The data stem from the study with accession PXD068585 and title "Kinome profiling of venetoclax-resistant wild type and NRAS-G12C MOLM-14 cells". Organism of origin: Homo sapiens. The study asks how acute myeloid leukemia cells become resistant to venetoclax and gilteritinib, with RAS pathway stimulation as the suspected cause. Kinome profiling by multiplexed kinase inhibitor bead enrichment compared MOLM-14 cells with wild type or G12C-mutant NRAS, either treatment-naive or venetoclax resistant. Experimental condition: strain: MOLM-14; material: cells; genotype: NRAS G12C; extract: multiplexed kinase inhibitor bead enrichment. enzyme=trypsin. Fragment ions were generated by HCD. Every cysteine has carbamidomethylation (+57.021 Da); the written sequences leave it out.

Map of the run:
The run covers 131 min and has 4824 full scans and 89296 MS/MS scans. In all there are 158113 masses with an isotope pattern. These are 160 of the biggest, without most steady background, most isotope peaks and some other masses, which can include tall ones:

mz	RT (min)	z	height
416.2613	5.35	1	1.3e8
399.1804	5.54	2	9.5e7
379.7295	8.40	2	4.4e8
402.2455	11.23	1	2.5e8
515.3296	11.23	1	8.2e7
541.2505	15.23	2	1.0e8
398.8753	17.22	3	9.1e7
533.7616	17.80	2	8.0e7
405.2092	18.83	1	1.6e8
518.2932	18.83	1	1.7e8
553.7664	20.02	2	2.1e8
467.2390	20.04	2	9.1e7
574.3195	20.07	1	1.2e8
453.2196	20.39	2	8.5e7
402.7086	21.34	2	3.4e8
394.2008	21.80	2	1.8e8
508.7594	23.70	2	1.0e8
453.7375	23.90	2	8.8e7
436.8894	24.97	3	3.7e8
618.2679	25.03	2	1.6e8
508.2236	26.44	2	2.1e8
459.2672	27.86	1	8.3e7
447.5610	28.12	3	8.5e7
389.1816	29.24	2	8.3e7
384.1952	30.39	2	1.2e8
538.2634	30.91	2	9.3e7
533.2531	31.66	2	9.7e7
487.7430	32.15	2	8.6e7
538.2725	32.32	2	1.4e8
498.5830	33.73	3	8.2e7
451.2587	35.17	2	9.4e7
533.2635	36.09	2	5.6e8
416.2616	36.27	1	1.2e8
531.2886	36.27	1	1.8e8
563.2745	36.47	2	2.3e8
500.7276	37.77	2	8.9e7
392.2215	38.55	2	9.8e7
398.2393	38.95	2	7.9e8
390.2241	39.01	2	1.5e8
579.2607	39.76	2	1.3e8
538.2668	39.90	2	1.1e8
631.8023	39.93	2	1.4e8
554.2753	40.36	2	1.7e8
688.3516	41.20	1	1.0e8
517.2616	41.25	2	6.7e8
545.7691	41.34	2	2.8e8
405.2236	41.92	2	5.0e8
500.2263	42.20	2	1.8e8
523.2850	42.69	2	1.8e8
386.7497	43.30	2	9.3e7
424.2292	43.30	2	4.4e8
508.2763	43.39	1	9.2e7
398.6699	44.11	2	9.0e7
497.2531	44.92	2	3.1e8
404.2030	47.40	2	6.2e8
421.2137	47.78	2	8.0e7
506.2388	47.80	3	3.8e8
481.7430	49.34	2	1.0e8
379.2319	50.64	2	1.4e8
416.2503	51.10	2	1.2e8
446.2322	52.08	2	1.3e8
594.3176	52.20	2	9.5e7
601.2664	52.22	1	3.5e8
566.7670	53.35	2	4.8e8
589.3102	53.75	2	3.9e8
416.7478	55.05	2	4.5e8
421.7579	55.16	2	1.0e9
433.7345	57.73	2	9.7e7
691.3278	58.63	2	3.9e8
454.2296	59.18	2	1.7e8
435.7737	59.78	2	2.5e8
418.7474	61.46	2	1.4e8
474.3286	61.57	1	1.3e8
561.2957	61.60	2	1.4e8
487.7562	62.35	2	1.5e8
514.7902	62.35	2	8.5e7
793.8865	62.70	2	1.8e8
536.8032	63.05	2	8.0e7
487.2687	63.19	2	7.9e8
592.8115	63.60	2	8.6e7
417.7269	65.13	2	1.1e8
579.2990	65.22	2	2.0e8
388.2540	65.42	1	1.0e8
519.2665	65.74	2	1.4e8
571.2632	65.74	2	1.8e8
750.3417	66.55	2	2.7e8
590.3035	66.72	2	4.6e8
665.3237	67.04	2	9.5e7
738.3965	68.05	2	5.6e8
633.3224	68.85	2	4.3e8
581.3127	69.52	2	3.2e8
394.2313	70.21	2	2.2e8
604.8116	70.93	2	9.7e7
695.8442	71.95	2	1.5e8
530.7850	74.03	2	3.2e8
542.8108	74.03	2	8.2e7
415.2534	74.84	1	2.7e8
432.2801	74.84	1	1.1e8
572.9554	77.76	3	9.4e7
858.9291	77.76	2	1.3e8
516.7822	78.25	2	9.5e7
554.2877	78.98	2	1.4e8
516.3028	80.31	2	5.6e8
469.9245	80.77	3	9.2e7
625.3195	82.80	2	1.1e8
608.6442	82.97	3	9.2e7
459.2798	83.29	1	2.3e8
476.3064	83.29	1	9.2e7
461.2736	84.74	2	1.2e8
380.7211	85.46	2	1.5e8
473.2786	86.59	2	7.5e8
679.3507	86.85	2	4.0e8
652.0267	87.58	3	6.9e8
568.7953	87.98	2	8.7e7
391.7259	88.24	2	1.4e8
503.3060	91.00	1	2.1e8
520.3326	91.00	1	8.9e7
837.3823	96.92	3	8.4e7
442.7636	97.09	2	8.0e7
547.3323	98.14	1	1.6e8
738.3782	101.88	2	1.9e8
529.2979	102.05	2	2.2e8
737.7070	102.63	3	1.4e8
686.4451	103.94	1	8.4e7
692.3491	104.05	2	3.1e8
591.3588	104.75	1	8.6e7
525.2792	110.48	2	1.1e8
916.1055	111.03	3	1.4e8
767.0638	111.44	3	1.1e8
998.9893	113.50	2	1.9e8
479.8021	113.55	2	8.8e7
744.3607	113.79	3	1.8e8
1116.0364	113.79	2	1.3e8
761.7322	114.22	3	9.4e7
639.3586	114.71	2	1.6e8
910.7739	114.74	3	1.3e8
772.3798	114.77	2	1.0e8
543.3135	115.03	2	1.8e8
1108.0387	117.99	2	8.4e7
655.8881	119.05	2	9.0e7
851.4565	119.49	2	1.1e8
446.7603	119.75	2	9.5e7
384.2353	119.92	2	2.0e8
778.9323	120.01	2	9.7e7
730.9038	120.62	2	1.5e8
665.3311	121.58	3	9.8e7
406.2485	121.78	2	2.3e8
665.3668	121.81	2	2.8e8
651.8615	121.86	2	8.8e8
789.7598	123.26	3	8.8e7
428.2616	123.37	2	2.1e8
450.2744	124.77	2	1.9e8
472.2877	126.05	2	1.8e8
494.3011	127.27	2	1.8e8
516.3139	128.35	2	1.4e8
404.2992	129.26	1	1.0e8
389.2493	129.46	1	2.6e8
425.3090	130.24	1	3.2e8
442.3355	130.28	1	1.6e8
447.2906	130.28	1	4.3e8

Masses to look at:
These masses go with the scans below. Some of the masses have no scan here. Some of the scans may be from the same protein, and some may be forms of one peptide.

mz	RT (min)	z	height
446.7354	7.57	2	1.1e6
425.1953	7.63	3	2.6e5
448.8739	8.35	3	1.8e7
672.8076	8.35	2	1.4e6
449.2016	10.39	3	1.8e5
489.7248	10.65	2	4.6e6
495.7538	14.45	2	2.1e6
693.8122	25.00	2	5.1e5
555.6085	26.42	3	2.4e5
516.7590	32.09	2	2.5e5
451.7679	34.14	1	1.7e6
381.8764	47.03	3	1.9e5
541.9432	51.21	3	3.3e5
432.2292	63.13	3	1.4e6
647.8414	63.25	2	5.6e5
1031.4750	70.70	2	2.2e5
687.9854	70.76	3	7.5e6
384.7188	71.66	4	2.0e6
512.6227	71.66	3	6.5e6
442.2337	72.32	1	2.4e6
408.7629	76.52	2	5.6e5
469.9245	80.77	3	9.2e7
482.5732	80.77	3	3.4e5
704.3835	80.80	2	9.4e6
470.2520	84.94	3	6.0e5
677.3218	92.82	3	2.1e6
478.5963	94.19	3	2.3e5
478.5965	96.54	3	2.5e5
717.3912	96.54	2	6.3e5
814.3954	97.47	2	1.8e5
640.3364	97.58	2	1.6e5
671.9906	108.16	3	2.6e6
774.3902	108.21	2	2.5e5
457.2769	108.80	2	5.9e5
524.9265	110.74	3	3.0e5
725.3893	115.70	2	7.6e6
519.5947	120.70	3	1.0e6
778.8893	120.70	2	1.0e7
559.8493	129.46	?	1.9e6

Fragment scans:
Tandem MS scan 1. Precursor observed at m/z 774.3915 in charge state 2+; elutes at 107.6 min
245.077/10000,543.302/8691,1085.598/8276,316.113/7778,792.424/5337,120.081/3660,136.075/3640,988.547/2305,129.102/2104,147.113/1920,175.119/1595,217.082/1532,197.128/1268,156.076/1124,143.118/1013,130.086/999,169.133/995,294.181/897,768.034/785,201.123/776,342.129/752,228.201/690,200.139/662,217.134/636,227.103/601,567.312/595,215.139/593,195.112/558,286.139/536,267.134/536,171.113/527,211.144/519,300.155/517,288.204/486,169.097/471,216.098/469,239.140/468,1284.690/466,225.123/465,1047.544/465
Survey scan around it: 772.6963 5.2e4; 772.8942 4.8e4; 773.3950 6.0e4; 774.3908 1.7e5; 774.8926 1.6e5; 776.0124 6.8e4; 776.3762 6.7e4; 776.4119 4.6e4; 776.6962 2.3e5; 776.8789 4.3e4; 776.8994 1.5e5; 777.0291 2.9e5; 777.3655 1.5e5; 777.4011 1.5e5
Fragment matches: 120.081 (imm F), 129.102 (y1-18), 130.086 (y1-17), 136.075 (imm Y), 143.118 (int(LG-28)), 147.113 (y1), 169.133 (int(PV-28)), 171.113 (int(LG)), 195.112 (int(PP)), 197.128 (int(PV)), 201.123 (int(SL)), 216.098 (int(QS)), 217.082 (a2), 245.077 (b2), 294.181 (int(PPV)), 316.113 (b3), 543.302 (y10^2), 567.312 (y5), 792.424 (y7), 988.547 (y9), 1085.598 (y10)
Peptide call: DEAFPPVPQSLGYK (secure)
Source protein: Calpain-1 catalytic subunit (CAPN1, P07384)

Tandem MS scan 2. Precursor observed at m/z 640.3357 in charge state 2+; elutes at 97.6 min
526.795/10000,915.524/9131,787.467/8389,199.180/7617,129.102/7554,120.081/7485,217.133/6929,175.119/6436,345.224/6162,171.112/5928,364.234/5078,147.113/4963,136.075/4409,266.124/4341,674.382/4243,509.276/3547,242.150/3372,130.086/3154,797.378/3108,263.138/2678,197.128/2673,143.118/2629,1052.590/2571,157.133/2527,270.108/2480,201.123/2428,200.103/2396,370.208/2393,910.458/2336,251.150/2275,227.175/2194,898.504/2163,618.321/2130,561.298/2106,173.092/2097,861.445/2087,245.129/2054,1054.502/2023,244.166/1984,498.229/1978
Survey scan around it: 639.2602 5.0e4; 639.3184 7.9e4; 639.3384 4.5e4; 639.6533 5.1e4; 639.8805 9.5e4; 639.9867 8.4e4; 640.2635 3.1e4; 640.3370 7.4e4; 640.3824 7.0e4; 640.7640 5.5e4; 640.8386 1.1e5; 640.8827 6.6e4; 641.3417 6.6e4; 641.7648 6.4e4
Fragment matches: 143.118 (a2), 171.112 (b2), 242.150 (b3), 370.208 (b4), 498.229 (y4), 797.378 (y7), 910.458 (y8)
Peptide call: LGAQLADLHLDN (probable)
Source protein: Ketosamine-3-kinase (FN3KRP, Q9HA64)

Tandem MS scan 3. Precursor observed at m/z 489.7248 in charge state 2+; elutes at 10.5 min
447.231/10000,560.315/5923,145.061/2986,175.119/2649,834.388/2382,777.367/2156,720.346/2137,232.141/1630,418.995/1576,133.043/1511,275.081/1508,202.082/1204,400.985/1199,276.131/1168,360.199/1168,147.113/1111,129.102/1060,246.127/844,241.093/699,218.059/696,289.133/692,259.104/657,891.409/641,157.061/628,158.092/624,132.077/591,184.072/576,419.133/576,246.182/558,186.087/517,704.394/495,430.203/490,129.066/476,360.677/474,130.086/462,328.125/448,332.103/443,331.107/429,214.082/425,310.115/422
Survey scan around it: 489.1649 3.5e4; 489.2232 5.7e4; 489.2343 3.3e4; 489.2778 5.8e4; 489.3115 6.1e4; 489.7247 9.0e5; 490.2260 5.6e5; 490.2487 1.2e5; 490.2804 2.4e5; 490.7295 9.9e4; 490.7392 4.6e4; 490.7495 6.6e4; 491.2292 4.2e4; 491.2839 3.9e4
Fragment matches: 133.043 (imm C(cam)), 145.061 (b2), 158.092 (y1-17), 175.119 (y1), 184.072 (b3-18), 186.087 (int(QG)), 202.082 (b3), 218.059 (int(GC)), 232.141 (y2), 241.093 (b4-18), 259.104 (b4), 275.081 (int(GGC)), 332.103 (int(GGGC)), 360.199 (y3), 360.677 (y6^2), 419.133 (b5), 430.203 (y4-17), 447.231 (y4), 560.315 (y5), 720.346 (y6), 777.367 (y7), 834.388 (y8), 891.409 (y9)
Peptide call: SGGGCISQGR (secure)
Source protein: Ketosamine-3-kinase (FN3KRP, Q9HA64)

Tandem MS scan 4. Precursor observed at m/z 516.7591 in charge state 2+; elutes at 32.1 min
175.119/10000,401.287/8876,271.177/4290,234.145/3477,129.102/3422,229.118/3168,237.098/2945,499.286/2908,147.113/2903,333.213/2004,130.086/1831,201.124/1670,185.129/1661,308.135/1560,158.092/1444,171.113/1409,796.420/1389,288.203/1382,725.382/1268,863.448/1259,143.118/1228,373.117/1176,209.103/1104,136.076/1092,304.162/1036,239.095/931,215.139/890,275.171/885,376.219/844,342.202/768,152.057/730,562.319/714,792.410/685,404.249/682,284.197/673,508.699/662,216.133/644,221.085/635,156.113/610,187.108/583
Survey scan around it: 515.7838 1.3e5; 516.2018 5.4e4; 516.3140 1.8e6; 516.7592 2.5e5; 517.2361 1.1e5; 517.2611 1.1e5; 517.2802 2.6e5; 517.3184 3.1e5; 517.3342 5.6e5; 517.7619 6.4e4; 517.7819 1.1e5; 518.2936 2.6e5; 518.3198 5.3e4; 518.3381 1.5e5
Fragment matches: 129.102 (y1-18), 130.086 (y1-17), 136.076 (imm Y), 147.113 (y1), 201.124 (y2-17), 209.103 (a2), 237.098 (b2), 275.171 (y3), 308.135 (b3), 376.219 (y4), 562.319 (y6), 725.382 (y7), 796.420 (y8)
Peptide call: [Acetyl]-GHAYSVTGAK (probable)
Source protein: Calpain-1 catalytic subunit (CAPN1, P07384)

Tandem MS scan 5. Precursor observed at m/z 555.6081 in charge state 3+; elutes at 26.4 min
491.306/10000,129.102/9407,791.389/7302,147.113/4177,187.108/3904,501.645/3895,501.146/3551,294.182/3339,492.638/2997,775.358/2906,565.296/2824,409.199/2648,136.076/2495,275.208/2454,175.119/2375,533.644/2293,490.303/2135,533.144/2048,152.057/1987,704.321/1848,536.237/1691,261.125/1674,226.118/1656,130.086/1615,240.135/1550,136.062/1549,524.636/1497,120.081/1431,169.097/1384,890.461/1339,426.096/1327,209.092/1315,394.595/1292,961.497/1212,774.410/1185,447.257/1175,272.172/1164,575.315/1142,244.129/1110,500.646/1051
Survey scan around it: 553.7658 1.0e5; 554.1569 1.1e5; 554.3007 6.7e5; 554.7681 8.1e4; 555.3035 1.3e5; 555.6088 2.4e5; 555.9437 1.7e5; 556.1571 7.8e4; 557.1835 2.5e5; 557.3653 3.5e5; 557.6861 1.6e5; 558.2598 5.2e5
Fragment matches: 129.102 (y1-18), 130.086 (y1-17), 136.076 (imm Y), 147.113 (y1), 187.108 (y3-17^2), 226.118 (b2-18), 240.135 (int(PAA)), 244.129 (b2), 275.208 (y2), 447.257 (y4), 536.237 (b4), 565.296 (y11^2), 575.315 (y5), 704.321 (b6), 775.358 (b7), 791.389 (y7), 890.461 (y8), 961.497 (y9)
Peptide call: DKYEPAAVSEQGDKK (secure)
Source protein: Sodium/potassium-transporting ATPase subunit alpha-1 (ATP1A1, P05023)

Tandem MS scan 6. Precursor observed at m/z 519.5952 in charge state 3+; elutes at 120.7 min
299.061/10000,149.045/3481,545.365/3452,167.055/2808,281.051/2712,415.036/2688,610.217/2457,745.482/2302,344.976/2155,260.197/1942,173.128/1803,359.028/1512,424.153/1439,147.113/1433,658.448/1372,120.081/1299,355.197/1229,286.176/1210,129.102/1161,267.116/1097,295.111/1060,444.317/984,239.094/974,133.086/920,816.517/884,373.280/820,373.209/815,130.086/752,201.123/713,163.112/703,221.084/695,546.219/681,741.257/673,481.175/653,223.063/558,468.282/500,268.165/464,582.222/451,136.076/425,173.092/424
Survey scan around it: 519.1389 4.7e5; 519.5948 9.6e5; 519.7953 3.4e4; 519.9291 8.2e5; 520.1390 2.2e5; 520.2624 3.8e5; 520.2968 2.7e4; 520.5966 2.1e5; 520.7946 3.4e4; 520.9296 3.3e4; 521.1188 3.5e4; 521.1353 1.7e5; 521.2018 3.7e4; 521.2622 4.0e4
Fragment matches: 120.081 (imm F), 129.102 (y1-18), 130.086 (y1-17), 147.113 (y1), 260.197 (y2), 267.116 (a2), 268.165 (int(LTA-18)), 286.176 (int(LTA)), 295.111 (b2), 373.209 (int(ASLT)), 373.280 (y3), 424.153 (b3), 444.317 (y4), 481.175 (b4), 545.365 (y5), 546.219 (b5-64), 582.222 (a5), 610.217 (b5), 658.448 (y6), 741.257 (b6), 745.482 (y7), 816.517 (y8)
Peptide call: M[Oxidation]FEGEMASLTAILK (secure)
Source protein: Ketosamine-3-kinase (FN3KRP, Q9HA64)

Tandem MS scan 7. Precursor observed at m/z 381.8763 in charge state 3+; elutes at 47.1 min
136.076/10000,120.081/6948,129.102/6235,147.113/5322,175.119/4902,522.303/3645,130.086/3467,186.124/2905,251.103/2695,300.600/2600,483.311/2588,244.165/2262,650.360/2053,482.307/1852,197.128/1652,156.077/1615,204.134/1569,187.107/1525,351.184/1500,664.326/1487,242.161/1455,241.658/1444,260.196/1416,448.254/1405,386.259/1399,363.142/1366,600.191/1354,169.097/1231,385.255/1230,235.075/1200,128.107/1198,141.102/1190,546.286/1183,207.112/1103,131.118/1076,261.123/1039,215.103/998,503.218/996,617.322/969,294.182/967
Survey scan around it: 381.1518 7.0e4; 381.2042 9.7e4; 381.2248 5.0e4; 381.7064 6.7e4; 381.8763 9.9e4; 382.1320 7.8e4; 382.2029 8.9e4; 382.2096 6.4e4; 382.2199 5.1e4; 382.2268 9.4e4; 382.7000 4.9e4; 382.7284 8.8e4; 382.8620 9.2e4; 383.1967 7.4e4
Fragment matches: none
Peptide call: no peptide assigned

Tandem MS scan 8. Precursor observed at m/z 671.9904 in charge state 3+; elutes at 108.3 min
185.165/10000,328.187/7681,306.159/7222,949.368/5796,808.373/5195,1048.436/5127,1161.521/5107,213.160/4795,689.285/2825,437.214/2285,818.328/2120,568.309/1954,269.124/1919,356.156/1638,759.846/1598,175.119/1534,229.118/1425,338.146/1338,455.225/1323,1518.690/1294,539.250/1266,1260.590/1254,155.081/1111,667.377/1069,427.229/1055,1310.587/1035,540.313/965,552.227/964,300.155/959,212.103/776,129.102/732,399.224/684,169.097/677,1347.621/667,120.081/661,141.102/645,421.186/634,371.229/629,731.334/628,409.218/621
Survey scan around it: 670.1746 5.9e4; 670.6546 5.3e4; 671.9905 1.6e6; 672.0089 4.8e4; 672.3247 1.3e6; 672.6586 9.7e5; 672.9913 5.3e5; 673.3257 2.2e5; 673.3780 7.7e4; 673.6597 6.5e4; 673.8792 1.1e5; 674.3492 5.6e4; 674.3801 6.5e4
Fragment matches: 141.102 (int(AP-28)), 155.081 (int(PG)), 169.097 (int(AP)), 175.119 (y1), 185.165 (a2), 212.103 (int(PGG)), 213.160 (b2), 229.118 (int(LD)), 269.124 (int(PGGG)), 300.155 (int(LDA)), 306.159 (y2), 328.187 (b3), 356.156 (int(PGGGS)), 371.229 (a4), 399.224 (b4), 421.186 (y3), 455.225 (int(PGGGSV)), 552.227 (y4), 689.285 (y5), 731.334 (y13^2), 759.846 (y14^2), 808.373 (y15^2), 818.328 (y6), 949.368 (y7), 1048.436 (y8), 1161.521 (y9), 1260.590 (y10), 1347.621 (y11), 1518.690 (y14)
Peptide call: VLDAPGGGSVLVMEHMDMR (secure)
Source protein: Ketosamine-3-kinase (FN3KRP, Q9HA64)

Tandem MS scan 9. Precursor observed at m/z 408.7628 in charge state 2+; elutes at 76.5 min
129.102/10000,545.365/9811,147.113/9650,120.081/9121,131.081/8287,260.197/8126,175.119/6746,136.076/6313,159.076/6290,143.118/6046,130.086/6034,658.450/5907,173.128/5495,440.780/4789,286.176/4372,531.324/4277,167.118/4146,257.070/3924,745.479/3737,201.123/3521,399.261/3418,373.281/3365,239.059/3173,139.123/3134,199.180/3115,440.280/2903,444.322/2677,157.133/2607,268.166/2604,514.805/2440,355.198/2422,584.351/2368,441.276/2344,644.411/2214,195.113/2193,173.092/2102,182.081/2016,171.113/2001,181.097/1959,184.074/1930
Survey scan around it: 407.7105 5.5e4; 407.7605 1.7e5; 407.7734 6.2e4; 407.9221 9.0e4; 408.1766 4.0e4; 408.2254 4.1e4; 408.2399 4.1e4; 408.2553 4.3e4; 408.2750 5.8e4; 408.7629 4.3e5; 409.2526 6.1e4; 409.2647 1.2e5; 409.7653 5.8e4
Against scan 6, the neutral mass is about 740.25 Da lighter. The peaks in common include that scan's y1, y2, y3, y4, y5, y6 and y7.
Fragment matches: 129.102 (y1-18), 130.086 (y1-17), 131.081 (a2), 147.113 (y1), 159.076 (b2), 260.197 (y2), 268.166 (int(LTA-18)), 286.176 (int(LTA)), 355.198 (b4-18), 373.281 (y3), 399.261 (int(LTAI)), 444.322 (y4), 545.365 (y5), 658.450 (y6), 745.479 (y7)
Peptide call: ASLTAILK (secure)
Source protein: Ketosamine-3-kinase (FN3KRP, Q9HA64)

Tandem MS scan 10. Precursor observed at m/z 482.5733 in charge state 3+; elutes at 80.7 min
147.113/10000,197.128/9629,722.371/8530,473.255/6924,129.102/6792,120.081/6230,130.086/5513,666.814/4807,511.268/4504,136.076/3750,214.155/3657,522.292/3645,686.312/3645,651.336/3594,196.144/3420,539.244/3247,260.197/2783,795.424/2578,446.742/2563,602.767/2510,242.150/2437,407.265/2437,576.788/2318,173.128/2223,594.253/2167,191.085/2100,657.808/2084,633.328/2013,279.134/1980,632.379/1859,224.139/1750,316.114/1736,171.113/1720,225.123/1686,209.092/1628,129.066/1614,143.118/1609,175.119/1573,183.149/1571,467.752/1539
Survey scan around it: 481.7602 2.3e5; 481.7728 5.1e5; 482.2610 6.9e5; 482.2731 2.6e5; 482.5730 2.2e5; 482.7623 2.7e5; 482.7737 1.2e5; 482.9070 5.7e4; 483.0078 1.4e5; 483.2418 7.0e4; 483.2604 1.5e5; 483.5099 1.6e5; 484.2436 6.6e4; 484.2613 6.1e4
Fragment matches: 129.102 (y1-18), 130.086 (y1-17), 143.118 (a2), 147.113 (y1), 171.113 (b2), 214.155 (a3), 224.139 (b3-18), 242.150 (b3), 657.808 (y12-18^2), 666.814 (y12^2), 722.371 (y6-17)
Peptide call: LGAQLADLHLDNK + a calcium ion in place of two protons (+37.947 Da) (site open) (uncertain)
Source protein: Ketosamine-3-kinase (FN3KRP, Q9HA64), if the peptide is right

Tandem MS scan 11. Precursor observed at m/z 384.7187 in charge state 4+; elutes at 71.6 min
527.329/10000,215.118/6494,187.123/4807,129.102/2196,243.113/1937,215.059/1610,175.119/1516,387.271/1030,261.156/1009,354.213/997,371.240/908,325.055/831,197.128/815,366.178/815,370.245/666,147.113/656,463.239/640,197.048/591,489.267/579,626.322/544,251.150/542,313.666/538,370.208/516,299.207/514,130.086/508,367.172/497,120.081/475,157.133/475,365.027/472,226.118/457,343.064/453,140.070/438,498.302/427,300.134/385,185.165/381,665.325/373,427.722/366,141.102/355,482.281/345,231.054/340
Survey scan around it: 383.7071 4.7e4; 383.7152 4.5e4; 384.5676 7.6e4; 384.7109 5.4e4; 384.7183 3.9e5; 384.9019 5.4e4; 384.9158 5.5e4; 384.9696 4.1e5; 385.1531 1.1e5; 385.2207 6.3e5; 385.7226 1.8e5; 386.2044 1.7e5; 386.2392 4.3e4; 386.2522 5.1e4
Fragment matches: 129.102 (y1-18), 130.086 (y1-17), 141.102 (b3-18^2), 147.113 (y1), 261.156 (y2), 299.207 (b3), 313.666 (y5^2), 370.208 (y6^2), 370.245 (b4), 427.722 (y7^2), 463.239 (y8^2), 489.267 (y4), 498.302 (b5), 626.322 (y5)
Peptide call: KLGAQLADLHLDNK (secure)
Source protein: Ketosamine-3-kinase (FN3KRP, Q9HA64)

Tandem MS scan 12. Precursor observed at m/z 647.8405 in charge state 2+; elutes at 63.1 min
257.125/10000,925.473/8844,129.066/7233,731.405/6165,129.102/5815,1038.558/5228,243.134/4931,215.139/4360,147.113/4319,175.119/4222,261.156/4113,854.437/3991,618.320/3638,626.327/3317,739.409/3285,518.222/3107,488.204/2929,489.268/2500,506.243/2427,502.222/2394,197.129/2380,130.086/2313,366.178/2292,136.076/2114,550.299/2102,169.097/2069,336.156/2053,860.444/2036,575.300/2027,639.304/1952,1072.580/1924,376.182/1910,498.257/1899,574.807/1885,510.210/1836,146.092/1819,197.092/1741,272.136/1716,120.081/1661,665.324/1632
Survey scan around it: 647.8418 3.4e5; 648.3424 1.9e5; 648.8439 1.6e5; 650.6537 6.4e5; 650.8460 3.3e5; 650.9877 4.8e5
Relative to scan 11, this peptide measures about 241.18 Da lighter. The peaks in common include scan 11's y1, y2, y4 and y5. Shifted by that mass: that scan's b4 to 129.066 (b2 here), b5 to 257.125 (b3 here).
Fragment matches: 129.066 (b2), 129.102 (y1-18), 130.086 (y1-17), 147.113 (y1), 257.125 (b3), 261.156 (y2), 366.178 (int(DLH)), 376.182 (y3), 489.268 (y4), 574.807 (y10-18^2), 575.300 (y10-17^2), 626.327 (y5), 739.409 (y6), 854.437 (y7), 925.473 (y8), 1038.558 (y9)
Peptide call: GAQLADLHLDNK (secure)
Source protein: Ketosamine-3-kinase (FN3KRP, Q9HA64)

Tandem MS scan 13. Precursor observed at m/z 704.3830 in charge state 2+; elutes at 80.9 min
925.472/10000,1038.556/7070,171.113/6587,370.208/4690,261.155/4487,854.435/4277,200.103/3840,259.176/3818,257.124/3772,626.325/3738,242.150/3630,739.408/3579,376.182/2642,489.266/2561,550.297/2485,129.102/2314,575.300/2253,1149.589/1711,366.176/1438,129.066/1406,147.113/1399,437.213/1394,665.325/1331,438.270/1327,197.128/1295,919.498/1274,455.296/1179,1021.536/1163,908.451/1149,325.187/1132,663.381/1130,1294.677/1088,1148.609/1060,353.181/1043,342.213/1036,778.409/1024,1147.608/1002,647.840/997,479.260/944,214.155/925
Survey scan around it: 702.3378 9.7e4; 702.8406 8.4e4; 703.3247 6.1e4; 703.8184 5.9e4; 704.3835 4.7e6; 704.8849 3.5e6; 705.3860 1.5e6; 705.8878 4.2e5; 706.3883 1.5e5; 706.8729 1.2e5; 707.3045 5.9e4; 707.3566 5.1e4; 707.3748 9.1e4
Against scan 12, the neutral mass is about 113.09 Da heavier. Recurring here: that scan's y2, y3, y4, y5, y6, y7, y8 and y9. Shifted by that mass: scan 12's b2 to 242.150 (b3 here), b3 to 370.208 (b4 here).
Fragment matches: 129.066 (int(GA)), 129.102 (y1-18), 147.113 (y1), 171.113 (b2), 200.103 (int(AQ)), 214.155 (a3), 242.150 (b3), 257.124 (int(GAQ)), 261.155 (y2), 342.213 (a4), 353.181 (b4-17), 366.176 (int(DLH)), 370.208 (b4), 376.182 (y3), 437.213 (int(ADLH)), 479.260 (int(DLHL)), 489.266 (y4), 575.300 (y10-17^2), 626.325 (y5), 647.840 (y12^2), 739.408 (y6), 854.435 (y7), 908.451 (y8-17), 919.498 (b9), 925.472 (y8), 1021.536 (y9-17), 1038.556 (y9), 1147.608 (b11), 1148.609 (y10-18), 1149.589 (y10-17), 1294.677 (y12)
Peptide call: LGAQLADLHLDNK (secure)
Source protein: Ketosamine-3-kinase (FN3KRP, Q9HA64)

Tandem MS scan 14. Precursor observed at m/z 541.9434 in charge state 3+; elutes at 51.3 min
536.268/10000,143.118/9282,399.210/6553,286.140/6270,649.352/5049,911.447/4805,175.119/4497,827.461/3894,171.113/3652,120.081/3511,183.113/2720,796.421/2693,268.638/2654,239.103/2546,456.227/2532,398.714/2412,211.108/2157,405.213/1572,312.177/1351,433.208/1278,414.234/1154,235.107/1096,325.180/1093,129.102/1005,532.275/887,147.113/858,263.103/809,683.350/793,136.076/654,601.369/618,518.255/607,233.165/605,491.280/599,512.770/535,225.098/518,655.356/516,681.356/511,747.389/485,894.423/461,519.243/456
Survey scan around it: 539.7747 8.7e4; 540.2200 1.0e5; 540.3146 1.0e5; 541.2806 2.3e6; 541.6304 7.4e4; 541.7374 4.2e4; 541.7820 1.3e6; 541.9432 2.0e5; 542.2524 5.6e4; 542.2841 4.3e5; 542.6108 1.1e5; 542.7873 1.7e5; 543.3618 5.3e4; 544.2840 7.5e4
Fragment matches: none
Peptide call: unassigned
Several fragments fit a peptide of similar m/z: GLDFLHSHR (2+, m/z 541.28): 171.113 (b2), 175.119 (y1), 286.140 (b3), 312.177 (y2), 399.210 (y3), 433.208 (b4), 536.268 (y4), 649.352 (y5), 683.350 (b6), 796.421 (y6), 911.447 (y7)

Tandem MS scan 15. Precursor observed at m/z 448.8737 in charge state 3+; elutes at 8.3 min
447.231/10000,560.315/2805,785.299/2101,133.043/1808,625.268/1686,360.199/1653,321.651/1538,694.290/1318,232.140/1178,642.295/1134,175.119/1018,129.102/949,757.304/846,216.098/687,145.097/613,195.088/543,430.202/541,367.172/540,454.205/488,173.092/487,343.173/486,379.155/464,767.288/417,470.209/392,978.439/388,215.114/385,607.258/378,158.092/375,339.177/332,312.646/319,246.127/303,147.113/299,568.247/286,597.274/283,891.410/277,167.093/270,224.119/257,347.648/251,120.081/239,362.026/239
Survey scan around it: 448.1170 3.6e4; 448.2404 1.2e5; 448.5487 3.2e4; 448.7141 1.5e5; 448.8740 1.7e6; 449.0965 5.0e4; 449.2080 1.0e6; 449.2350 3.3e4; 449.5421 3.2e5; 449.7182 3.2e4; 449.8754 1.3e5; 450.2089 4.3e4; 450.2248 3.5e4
Relative to scan 3, the neutral mass is about 366.16 Da heavier. The peaks in common include that scan's y1, y2, y3, y4, y5 and y9. Moved by the same mass: that scan's b3 to 568.247 (b7 here), b4 to 625.268 (b8 here), b5 to 785.299 (b9 here).
Fragment matches: 133.043 (imm C(cam)), 145.097 (a2), 158.092 (y1-17), 167.093 (int(GH-28)), 173.092 (b2), 175.119 (y1), 195.088 (int(GH)), 215.114 (y2-17), 216.098 (int(SQ)), 224.119 (y4^2), 232.140 (y2), 339.177 (a4), 343.173 (y3-17), 360.199 (y3), 367.172 (b4), 430.202 (y4-17), 447.231 (y4), 454.205 (b5), 560.315 (y5), 568.247 (b7), 597.274 (a8), 607.258 (b8-18), 625.268 (b8), 757.304 (a9), 767.288 (b9-18), 785.299 (b9), 891.410 (y9), 978.439 (y10)
Peptide call: ATGHSGGGCISQGR (secure)
Source protein: Ketosamine-3-kinase (FN3KRP, Q9HA64)

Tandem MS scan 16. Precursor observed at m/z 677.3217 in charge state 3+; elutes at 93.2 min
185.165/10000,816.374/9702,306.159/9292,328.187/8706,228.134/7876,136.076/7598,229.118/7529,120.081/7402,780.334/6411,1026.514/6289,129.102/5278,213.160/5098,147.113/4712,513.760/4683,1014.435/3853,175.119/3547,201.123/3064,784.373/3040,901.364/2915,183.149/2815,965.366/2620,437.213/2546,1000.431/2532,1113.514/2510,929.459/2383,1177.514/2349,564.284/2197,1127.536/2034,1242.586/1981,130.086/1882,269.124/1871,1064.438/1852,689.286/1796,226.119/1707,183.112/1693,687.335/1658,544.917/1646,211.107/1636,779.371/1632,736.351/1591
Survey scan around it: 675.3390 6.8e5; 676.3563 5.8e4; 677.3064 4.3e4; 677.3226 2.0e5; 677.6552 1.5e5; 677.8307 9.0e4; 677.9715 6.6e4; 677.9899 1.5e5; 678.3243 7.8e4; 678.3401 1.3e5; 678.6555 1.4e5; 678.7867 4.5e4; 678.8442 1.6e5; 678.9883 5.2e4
Relative to scan 8, this peptide measures about 15.99 Da heavier. Recurring here: that scan's b2, b3, y1, y2 and y5. Moved by the same mass, divided by the ion's charge: scan 8's y7 to 965.366, y8 to 1064.438, y9 to 1177.514, y15^2 to 816.374.
Fragment matches: 175.119 (y1), 185.165 (a2), 213.160 (b2), 226.119 (int(APG)), 269.124 (int(PGGG)), 306.159 (y2), 328.187 (b3), 689.286 (y5), 784.373 (y15-64^2), 816.374 (y15^2), 901.364 (y7-64), 965.366 (y7), 1000.431 (y8-64), 1064.438 (y8), 1113.514 (y9-64), 1177.514 (y9)
Peptide call: VLDAPGGGSVLVM[Oxidation]EHMDMR (probable)
Source protein: Ketosamine-3-kinase (FN3KRP, Q9HA64)

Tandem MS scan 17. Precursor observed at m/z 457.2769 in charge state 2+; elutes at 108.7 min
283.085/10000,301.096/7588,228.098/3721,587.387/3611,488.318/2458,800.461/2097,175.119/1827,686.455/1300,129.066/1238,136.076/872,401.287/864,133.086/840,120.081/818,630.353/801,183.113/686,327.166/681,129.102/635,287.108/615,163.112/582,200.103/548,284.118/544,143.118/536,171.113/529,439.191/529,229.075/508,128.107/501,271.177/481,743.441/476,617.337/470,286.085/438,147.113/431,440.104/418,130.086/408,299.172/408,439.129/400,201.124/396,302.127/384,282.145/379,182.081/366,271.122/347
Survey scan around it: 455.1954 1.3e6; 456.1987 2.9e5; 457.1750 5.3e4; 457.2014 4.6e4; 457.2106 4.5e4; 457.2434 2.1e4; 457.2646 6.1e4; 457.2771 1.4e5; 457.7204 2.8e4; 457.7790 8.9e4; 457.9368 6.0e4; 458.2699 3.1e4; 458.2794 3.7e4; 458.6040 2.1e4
Fragment matches: 175.119 (y1), 200.103 (a2), 228.098 (b2), 271.177 (y2-17), 299.172 (a3), 327.166 (b3), 401.287 (y3), 488.318 (y4), 587.387 (y5), 686.455 (y6)
Peptide call: [Acetyl]-GQVVSLIR (probable)
Source protein: Calpain-1 catalytic subunit (CAPN1, P07384)

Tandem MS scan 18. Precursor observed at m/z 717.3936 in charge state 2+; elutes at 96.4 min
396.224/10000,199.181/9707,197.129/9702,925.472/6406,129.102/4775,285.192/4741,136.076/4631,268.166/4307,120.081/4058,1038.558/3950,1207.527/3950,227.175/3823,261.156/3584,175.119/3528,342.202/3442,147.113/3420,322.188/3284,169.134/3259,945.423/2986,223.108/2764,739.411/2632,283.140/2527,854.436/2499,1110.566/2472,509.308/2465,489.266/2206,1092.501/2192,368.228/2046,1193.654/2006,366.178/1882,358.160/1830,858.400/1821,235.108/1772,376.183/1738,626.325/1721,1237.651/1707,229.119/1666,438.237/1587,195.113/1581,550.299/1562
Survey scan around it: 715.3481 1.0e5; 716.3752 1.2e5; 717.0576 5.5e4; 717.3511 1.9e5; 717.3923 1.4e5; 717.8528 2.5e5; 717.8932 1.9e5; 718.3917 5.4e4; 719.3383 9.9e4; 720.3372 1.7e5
Relative to scan 13, the neutral mass is about 26.02 Da heavier. The peaks in common include scan 13's y2, y3, y4, y5, y6, y7, y8 and y9. Moved by the same mass: that scan's b2 to 197.129, b3 to 268.166, b4 to 396.224.
Fragment matches: 129.102 (y1-18), 147.113 (y1), 169.134 (a2), 197.129 (b2), 229.119 (int(DL)), 261.156 (y2), 268.166 (b3), 366.178 (int(DLH)), 368.228 (a4), 376.183 (y3), 396.224 (b4), 489.266 (y4), 509.308 (b5), 626.325 (y5), 739.411 (y6), 854.436 (y7), 925.472 (y8), 1038.558 (y9), 1237.651 (y11)
Peptide call: [Delta:H(2)C(2)]-LGAQLADLHLDNK (probable)
Source protein: Ketosamine-3-kinase (FN3KRP, Q9HA64)

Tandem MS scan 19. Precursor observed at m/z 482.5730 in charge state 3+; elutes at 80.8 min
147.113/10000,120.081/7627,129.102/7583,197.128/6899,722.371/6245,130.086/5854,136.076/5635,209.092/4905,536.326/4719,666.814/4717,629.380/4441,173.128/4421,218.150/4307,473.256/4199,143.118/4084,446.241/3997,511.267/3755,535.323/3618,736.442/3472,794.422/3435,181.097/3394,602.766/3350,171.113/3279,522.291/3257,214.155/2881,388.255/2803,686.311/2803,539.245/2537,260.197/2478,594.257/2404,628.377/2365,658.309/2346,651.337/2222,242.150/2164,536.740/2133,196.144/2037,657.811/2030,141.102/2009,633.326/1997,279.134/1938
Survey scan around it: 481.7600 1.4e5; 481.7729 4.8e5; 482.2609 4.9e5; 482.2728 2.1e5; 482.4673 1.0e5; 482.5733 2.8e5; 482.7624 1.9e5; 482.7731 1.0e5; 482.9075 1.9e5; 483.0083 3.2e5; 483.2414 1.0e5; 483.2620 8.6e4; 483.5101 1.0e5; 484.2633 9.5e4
Fragment matches: 129.102 (y1-18), 130.086 (y1-17), 143.118 (a2), 147.113 (y1), 171.113 (b2), 214.155 (a3), 242.150 (b3), 536.326 (b6-18), 657.811 (y12-18^2), 658.309 (y12-17^2), 666.814 (y12^2), 722.371 (y6-17)
Peptide call: LGAQLADLHLDNK with a calcium ion in place of two protons (+37.947 Da); the site is not settled (uncertain)
Source protein: Ketosamine-3-kinase (FN3KRP, Q9HA64), if the peptide is right

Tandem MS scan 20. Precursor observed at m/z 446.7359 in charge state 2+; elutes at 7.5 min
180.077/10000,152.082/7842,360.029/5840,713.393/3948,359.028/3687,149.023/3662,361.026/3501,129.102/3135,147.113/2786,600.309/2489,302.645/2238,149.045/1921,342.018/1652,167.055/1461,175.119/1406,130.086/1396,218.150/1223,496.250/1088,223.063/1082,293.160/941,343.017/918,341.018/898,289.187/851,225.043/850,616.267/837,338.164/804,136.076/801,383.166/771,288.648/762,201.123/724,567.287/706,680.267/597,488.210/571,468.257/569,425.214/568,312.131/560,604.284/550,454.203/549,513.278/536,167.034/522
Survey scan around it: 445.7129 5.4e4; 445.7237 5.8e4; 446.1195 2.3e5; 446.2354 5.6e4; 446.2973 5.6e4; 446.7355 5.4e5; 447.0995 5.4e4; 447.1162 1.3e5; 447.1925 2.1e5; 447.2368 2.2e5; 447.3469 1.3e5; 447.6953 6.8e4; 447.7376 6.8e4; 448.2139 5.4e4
Fragment matches: 129.102 (y1-18), 130.086 (y1-17), 147.113 (y1), 152.082 (a1), 180.077 (b1), 201.123 (y2-17), 218.150 (y2), 289.187 (y3), 293.160 (b2), 302.645 (b5^2), 312.131 (int(SSH)), 338.164 (b6^2), 383.166 (int(SSHA)), 425.214 (int(LSSH)), 496.250 (y5-17), 513.278 (y5), 600.309 (y6), 604.284 (b5), 713.393 (y7)
Peptide call: [Acetyl]-HLSSHAAK (probable)
Source protein: Ketosamine-3-kinase (FN3KRP, Q9HA64)

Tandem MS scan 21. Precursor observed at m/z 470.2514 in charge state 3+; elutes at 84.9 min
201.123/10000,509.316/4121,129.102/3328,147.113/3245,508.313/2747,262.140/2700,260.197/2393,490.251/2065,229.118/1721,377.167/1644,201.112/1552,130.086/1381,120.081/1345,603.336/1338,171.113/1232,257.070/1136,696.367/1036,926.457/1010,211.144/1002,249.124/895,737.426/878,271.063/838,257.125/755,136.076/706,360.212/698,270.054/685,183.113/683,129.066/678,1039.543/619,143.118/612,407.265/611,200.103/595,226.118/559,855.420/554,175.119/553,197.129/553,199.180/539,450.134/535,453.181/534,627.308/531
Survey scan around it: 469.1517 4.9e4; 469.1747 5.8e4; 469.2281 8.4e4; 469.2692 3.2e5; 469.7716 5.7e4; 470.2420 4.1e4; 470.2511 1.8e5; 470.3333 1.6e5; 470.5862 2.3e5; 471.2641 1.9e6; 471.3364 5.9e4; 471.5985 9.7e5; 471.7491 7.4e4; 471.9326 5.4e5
Against scan 13, this peptide measures about 0.98 Da heavier. The peaks in common include scan 13's b2 and y1. Shifted by that mass: scan 13's y2 to 262.140, y3 to 377.167, y4 to 490.251, y5 to 627.308, y7 to 855.420.
Fragment matches: 129.102 (y1-18), 130.086 (y1-17), 143.118 (a2), 147.113 (y1), 171.113 (b2), 257.125 (int(GAQ)), 262.140 (y2), 377.167 (y3), 490.251 (y4), 627.308 (y5), 855.420 (y7), 926.457 (y8), 1039.543 (y9)
Peptide call: LGAQLADLHLDN[Deamidated]K (secure)
Source protein: Ketosamine-3-kinase (FN3KRP, Q9HA64)

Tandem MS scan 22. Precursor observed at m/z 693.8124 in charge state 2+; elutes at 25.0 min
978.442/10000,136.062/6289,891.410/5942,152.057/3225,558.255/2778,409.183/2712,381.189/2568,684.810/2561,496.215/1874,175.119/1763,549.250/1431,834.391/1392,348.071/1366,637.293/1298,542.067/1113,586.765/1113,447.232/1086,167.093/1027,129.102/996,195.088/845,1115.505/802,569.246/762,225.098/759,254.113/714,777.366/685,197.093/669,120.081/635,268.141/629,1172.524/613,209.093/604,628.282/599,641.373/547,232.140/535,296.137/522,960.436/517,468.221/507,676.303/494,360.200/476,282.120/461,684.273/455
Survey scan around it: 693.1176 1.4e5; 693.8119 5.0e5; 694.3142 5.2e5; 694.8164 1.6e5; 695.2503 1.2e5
Against scan 15, the neutral mass is about 42.01 Da heavier. The peaks in common include scan 15's y1, y2, y3, y4, y9 and y10. Shifted by that mass: that scan's b4 to 409.183, b5 to 496.215.
Fragment matches: 167.093 (int(GH-28)), 175.119 (y1), 195.088 (int(GH)), 197.093 (b2-18), 225.098 (int(HS)), 232.140 (y2), 254.113 (b3-18), 282.120 (int(GHS)), 296.137 (int(TGH)), 360.200 (y3), 381.189 (a4), 409.183 (b4), 447.232 (y4), 468.221 (a5), 496.215 (b5), 549.250 (y11-18^2), 558.255 (y11^2), 569.246 (b12-18^2), 586.765 (y12^2), 628.282 (y13-18^2), 637.293 (y13^2), 684.810 (p-18^2), 777.366 (y7), 834.391 (y8), 891.410 (y9), 960.436 (y10-18), 978.442 (y10), 1115.505 (y11), 1172.524 (y12)
Peptide call: [Acetyl]-ATGHSGGGCISQGR (probable)
Source protein: Ketosamine-3-kinase (FN3KRP, Q9HA64)

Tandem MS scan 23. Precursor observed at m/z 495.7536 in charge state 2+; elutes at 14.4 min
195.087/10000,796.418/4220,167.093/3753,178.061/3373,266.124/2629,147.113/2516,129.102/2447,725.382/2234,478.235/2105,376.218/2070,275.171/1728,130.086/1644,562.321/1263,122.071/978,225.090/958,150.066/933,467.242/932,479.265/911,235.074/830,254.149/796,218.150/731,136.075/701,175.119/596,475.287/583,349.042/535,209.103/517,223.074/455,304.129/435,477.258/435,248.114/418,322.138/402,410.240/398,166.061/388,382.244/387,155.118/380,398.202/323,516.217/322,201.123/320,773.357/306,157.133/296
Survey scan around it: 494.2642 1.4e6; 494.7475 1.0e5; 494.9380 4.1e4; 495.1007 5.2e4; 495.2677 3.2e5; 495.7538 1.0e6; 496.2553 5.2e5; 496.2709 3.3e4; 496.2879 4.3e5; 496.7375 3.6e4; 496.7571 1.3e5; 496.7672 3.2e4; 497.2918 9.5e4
Compared with scan 4, the neutral mass is about 42.01 Da lighter. Recurring here: scan 4's y1, y3, y4, y6, y7 and y8. Moved by the same mass: that scan's b2 to 195.087, b3 to 266.124.
Fragment matches: 129.102 (y1-18), 130.086 (y1-17), 136.075 (imm Y), 147.113 (y1), 167.093 (a2), 195.087 (b2), 201.123 (y2-17), 209.103 (int(HA)), 218.150 (y2), 248.114 (b3-18), 266.124 (b3), 275.171 (y3), 304.129 (int(AYS-18)), 322.138 (int(AYS)), 376.218 (y4), 467.242 (y9^2), 475.287 (y5), 516.217 (b5), 562.321 (y6), 725.382 (y7), 773.357 (b8), 796.418 (y8)
Peptide call: GHAYSVTGAK (secure)
Source protein: Calpain-1 catalytic subunit (CAPN1, P07384)

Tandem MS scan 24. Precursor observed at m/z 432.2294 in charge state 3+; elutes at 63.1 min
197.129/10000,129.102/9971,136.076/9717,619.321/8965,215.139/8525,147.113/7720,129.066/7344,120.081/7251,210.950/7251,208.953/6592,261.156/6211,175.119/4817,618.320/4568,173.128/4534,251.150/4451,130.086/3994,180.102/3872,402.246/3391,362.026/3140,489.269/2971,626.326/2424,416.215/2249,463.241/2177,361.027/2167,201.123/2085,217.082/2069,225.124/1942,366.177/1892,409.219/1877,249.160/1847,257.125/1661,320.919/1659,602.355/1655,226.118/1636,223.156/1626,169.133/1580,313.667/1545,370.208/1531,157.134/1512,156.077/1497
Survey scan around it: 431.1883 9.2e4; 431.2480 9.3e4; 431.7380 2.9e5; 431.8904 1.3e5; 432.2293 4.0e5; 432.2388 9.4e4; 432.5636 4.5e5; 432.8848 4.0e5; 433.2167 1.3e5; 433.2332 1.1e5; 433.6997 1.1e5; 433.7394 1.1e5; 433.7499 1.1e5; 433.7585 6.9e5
Same neutral mass as scan 12, at another charge and at about the same time. The peaks in common include that scan's b2, b3, y1, y2, y4 and y5.
Fragment matches: 129.066 (b2), 129.102 (y1-18), 130.086 (y1-17), 147.113 (y1), 257.125 (b3), 261.156 (y2), 313.667 (y5^2), 366.177 (int(DLH)), 370.208 (b4), 463.241 (y8^2), 489.269 (y4), 626.326 (y5)
Peptide call: GAQLADLHLDNK (secure)
Source protein: Ketosamine-3-kinase (FN3KRP, Q9HA64)

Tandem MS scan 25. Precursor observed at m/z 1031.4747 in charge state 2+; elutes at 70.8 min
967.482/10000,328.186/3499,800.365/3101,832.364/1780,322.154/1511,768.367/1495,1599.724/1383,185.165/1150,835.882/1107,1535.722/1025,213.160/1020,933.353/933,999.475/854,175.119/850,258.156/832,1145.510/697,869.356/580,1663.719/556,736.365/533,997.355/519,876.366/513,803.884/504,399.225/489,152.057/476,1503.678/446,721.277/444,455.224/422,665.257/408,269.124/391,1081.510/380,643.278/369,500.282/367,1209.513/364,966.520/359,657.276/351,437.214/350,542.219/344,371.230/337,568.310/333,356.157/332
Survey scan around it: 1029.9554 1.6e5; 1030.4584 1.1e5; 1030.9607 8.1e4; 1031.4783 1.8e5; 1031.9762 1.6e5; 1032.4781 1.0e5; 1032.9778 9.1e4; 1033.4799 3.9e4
Fragment matches: 175.119 (y1), 185.165 (a2), 213.160 (b2), 269.124 (int(PGGG)), 328.186 (b3), 356.157 (int(PGGGS)), 371.230 (a4), 399.225 (b4), 455.224 (int(PGGGSV)), 721.277 (y5), 736.365 (b9-18), 800.365 (y15-64^2), 832.364 (y15^2), 933.353 (y7-64), 966.520 (b11), 997.355 (y7), 999.475 (p-64^2), 1145.510 (y9-64), 1209.513 (y9), 1599.724 (y15-64), 1663.719 (y15)
Peptide call: VLDAPGGGSVLVM[Oxidation]EHM[Dioxidation]DMR (outside chance) or VLDAPGGGSVLVM[Oxidation]EHMDM[Dioxidation]R (outside chance)
Source protein: Ketosamine-3-kinase (FN3KRP, Q9HA64), if the peptide is right

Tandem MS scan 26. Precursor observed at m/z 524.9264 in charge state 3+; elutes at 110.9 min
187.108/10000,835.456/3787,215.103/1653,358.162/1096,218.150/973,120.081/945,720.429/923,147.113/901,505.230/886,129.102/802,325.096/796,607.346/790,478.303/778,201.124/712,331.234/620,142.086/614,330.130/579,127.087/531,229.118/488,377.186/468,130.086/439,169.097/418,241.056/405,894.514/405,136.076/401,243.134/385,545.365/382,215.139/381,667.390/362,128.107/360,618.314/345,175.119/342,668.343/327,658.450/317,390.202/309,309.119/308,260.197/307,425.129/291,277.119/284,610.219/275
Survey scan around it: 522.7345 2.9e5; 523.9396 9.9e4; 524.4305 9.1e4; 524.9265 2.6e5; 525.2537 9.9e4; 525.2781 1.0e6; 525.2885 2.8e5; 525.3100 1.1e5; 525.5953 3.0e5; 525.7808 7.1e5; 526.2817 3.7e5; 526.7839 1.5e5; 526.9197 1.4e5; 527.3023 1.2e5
Relative to scan 6, the neutral mass is about 15.99 Da heavier. Recurring here: that scan's b5, y1, y2, y5 and y6.
Fragment matches: 120.081 (imm F), 129.102 (y1-18), 130.086 (y1-17), 147.113 (y1), 260.197 (y2), 545.365 (y5), 610.219 (b5), 658.450 (y6)
Peptide call: M[Oxidation]FEGEM[Oxidation]ASLTAILK (probable)
Source protein: Ketosamine-3-kinase (FN3KRP, Q9HA64)
Apparently also in the isolation window: DVDLEFLAK (2+, m/z 525.28): 215.103 (b2), 218.150 (y2), 330.130 (b3), 331.234 (y3), 478.303 (y4), 607.346 (y5), 720.429 (y6), 835.456 (y7)

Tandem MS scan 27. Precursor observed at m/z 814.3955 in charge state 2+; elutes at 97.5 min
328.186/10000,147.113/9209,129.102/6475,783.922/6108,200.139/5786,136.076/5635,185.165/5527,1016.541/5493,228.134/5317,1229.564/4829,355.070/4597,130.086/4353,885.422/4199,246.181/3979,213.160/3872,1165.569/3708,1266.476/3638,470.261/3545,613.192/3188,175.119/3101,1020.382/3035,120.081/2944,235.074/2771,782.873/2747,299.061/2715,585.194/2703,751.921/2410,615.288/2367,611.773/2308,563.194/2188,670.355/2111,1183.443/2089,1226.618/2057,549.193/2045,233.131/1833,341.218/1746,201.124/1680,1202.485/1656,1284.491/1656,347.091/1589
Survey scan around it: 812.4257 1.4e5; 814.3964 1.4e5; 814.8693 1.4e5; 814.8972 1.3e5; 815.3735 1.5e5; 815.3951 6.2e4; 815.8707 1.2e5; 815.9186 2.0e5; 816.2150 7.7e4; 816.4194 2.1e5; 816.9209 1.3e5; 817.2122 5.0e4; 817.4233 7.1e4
Fragment matches: 185.165 (a2), 213.160 (b2), 328.186 (b3), 563.194 (y4), 615.288 (y12^2), 1165.569 (y12-64), 1229.564 (y12)
Peptide call: VLDAPGGGSVLVM[Oxidation]EHM (uncertain)
Source protein: Ketosamine-3-kinase (FN3KRP, Q9HA64), if the peptide is right

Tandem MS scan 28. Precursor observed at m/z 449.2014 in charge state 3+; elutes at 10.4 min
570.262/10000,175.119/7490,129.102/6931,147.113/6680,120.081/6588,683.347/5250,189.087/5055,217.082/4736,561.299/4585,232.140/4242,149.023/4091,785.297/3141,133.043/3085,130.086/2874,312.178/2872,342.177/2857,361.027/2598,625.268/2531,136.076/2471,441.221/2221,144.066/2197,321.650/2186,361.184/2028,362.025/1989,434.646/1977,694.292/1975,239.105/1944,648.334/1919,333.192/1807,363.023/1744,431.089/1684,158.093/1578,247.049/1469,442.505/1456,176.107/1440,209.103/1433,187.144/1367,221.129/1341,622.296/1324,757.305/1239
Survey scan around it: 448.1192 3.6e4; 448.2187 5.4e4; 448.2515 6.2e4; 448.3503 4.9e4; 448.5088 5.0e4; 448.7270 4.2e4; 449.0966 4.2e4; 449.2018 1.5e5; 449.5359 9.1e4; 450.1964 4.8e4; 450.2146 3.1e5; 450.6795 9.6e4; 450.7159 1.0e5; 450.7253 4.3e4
Compared with scan 15, the neutral mass is about 0.98 Da heavier. Recurring here: that scan's b8, b9, y1 and y2. Shifted by that mass: that scan's y3 to 361.184, y5 to 561.299.
Fragment matches: 133.043 (imm C(cam)), 158.093 (y1-17), 175.119 (y1), 232.140 (y2), 361.184 (y3), 561.299 (y5), 625.268 (b8), 757.305 (a9), 785.297 (b9)
Peptide call: ATGHSGGGCISQ[Deamidated]GR (favoured)
Source protein: Ketosamine-3-kinase (FN3KRP, Q9HA64), if the peptide is right

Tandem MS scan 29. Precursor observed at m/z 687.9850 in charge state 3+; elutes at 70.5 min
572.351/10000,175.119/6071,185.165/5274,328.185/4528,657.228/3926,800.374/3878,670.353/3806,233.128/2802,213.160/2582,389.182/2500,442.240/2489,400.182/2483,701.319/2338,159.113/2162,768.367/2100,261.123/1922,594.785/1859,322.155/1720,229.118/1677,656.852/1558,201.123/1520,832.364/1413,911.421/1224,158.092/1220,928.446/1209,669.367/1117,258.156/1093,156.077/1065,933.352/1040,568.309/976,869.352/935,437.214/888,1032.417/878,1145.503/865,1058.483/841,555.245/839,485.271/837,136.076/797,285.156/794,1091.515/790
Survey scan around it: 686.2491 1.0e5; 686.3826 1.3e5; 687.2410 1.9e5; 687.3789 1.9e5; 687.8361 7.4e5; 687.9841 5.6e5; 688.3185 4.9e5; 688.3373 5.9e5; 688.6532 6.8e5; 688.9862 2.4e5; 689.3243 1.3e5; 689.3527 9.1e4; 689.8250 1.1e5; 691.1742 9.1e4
Fragment matches: none
Peptide call: not identified

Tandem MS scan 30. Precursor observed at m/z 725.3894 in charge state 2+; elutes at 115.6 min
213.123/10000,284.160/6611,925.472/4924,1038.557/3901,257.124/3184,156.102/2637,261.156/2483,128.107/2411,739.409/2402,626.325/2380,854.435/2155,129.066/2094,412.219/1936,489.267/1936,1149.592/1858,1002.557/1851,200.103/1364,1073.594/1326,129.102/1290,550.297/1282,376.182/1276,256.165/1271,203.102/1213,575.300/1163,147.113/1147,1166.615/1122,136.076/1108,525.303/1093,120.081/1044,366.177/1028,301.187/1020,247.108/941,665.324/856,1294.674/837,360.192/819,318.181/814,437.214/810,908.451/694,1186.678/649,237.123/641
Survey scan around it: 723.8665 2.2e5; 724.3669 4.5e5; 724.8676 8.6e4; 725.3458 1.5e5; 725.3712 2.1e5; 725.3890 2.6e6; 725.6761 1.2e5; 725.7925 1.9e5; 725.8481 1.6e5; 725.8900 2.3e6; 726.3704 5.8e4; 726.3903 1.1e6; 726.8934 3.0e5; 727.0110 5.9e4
Compared with scan 13, the neutral mass is about 42.01 Da heavier. Shared peaks include that scan's y3, y4, y5, y6, y7, y8, y9 and y12. Moved by the same mass: that scan's b2 to 213.123, b3 to 284.160, b4 to 412.219.
Fragment matches: 128.107 (a1), 129.066 (int(GA)), 129.102 (y1-18), 147.113 (y1), 156.102 (b1), 200.103 (int(AQ)), 213.123 (b2), 256.165 (a3), 257.124 (int(GAQ)), 261.156 (y2), 284.160 (b3), 366.177 (int(DLH)), 376.182 (y3), 412.219 (b4), 437.214 (int(ADLH)), 489.267 (y4), 525.303 (b5), 575.300 (y10-17^2), 626.325 (y5), 739.409 (y6), 854.435 (y7), 908.451 (y8-17), 925.472 (y8), 1038.557 (y9), 1149.592 (y10-17), 1166.615 (y10), 1294.674 (y12)
Peptide call: [Acetyl]-LGAQLADLHLDNK (probable)
Source protein: Ketosamine-3-kinase (FN3KRP, Q9HA64)

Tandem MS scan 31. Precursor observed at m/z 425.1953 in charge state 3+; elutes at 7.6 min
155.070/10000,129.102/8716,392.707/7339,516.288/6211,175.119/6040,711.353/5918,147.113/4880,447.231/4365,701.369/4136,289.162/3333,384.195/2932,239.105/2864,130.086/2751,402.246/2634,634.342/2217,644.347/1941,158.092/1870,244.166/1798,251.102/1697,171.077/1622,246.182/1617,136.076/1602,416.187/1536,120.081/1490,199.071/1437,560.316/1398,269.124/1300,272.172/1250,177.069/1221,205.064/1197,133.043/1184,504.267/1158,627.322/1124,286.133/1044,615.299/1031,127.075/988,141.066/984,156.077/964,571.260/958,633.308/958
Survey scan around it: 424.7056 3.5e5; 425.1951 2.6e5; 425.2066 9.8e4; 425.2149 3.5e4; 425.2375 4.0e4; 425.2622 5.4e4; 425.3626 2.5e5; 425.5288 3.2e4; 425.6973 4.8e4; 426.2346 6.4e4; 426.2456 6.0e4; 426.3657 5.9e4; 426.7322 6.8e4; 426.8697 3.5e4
Against scan 15, this peptide measures about 71.04 Da lighter. Shared peaks include that scan's y1, y4 and y5.
Fragment matches: 133.043 (imm C(cam)), 141.066 (b2-18), 158.092 (y1-17), 175.119 (y1), 447.231 (y4), 560.316 (y5)
Peptide call: TGHSGGGCISQGR (favoured)
Source protein: Ketosamine-3-kinase (FN3KRP, Q9HA64), if the peptide is right

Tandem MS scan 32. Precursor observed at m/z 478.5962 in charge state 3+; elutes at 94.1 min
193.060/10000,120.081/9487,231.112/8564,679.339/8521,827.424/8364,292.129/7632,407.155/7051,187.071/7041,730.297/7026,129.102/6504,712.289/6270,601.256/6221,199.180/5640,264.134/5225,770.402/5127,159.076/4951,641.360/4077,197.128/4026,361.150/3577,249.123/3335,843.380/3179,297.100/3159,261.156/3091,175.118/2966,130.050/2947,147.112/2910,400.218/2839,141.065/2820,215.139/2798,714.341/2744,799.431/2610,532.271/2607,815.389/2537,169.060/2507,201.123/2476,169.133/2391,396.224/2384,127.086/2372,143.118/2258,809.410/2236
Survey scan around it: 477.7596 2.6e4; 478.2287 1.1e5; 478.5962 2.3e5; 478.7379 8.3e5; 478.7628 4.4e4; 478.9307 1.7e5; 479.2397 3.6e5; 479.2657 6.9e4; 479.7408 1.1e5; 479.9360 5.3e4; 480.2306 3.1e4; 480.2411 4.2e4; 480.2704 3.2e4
Fragment matches: 129.102 (y1-18), 147.112 (y1), 169.133 (a2), 197.128 (b2), 261.156 (y2), 396.224 (b4)
Peptide call: [Delta:H(2)C(2)]-LGAQLADLHLDNK (uncertain)
Source protein: Ketosamine-3-kinase (FN3KRP, Q9HA64), if the peptide is right

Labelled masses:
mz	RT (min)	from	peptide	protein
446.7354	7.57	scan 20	[Acetyl]-HLSSHAAK	FN3KRP
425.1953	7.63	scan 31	TGHSGGGCISQGR (uncertain)	FN3KRP, if the peptide is right
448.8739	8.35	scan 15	ATGHSGGGCISQGR	FN3KRP
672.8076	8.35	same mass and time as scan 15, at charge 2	ATGHSGGGCISQGR	FN3KRP
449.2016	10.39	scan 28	ATGHSGGGCISQ[Deamidated]GR (uncertain)	FN3KRP, if the peptide is right
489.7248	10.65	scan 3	SGGGCISQGR	FN3KRP
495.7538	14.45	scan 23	GHAYSVTGAK	CAPN1
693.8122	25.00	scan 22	[Acetyl]-ATGHSGGGCISQGR	FN3KRP
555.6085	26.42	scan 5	DKYEPAAVSEQGDKK	ATP1A1
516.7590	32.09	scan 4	[Acetyl]-GHAYSVTGAK	CAPN1
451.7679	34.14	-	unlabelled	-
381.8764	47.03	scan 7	unlabelled	-
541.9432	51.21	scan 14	unlabelled	-
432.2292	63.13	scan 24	GAQLADLHLDNK	FN3KRP
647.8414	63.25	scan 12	GAQLADLHLDNK	FN3KRP
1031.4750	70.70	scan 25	VLDAPGGGSVLVM[Oxidation]EHM[Dioxidation]DMR (only a guess)	FN3KRP, if the peptide is right
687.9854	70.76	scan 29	unlabelled	-
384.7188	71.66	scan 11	KLGAQLADLHLDNK	FN3KRP
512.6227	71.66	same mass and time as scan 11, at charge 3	KLGAQLADLHLDNK	FN3KRP
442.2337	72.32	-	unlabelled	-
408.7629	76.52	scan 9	ASLTAILK	FN3KRP
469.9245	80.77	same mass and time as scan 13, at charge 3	LGAQLADLHLDNK	FN3KRP
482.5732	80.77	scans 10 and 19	LGAQLADLHLDNK + a calcium ion in place of two protons (+37.947 Da) (site open) (only a guess)	FN3KRP, if the peptide is right
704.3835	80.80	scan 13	LGAQLADLHLDNK	FN3KRP
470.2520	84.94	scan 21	LGAQLADLHLDN[Deamidated]K	FN3KRP
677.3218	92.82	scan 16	VLDAPGGGSVLVM[Oxidation]EHMDMR	FN3KRP
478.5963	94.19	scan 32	[Delta:H(2)C(2)]-LGAQLADLHLDNK (only a guess)	FN3KRP, if the peptide is right
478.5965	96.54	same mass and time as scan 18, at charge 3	[Delta:H(2)C(2)]-LGAQLADLHLDNK	FN3KRP
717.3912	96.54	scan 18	[Delta:H(2)C(2)]-LGAQLADLHLDNK	FN3KRP
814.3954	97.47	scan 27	VLDAPGGGSVLVM[Oxidation]EHM (only a guess)	FN3KRP, if the peptide is right
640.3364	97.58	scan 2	LGAQLADLHLDN	FN3KRP
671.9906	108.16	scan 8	VLDAPGGGSVLVMEHMDMR	FN3KRP
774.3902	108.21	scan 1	DEAFPPVPQSLGYK	CAPN1
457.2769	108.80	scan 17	[Acetyl]-GQVVSLIR	CAPN1
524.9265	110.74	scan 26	M[Oxidation]FEGEM[Oxidation]ASLTAILK	FN3KRP
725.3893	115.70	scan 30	[Acetyl]-LGAQLADLHLDNK	FN3KRP
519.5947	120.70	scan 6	M[Oxidation]FEGEMASLTAILK	FN3KRP
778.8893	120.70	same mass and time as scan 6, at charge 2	M[Oxidation]FEGEMASLTAILK	FN3KRP
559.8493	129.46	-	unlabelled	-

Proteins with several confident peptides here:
- Scans 1, 4, 17 and 23: 3 peptides of Calpain-1 catalytic subunit (CAPN1, P07384). These scans cover residues 58-71, 271-280 and 286-293 of its 714 residues.
- Scans 2, 3, 6, 8, 9, 11, 12, 13, 15, 16, 18, 20, 21, 22, 24, 26 and 30: 10 peptides of Ketosamine-3-kinase (FN3KRP, Q9HA64). These scans cover residues 16-29, 51-64 and 76-115 of its 309 residues. Scans 10, 19, 25, 27, 28, 31 and 32 may belong here too.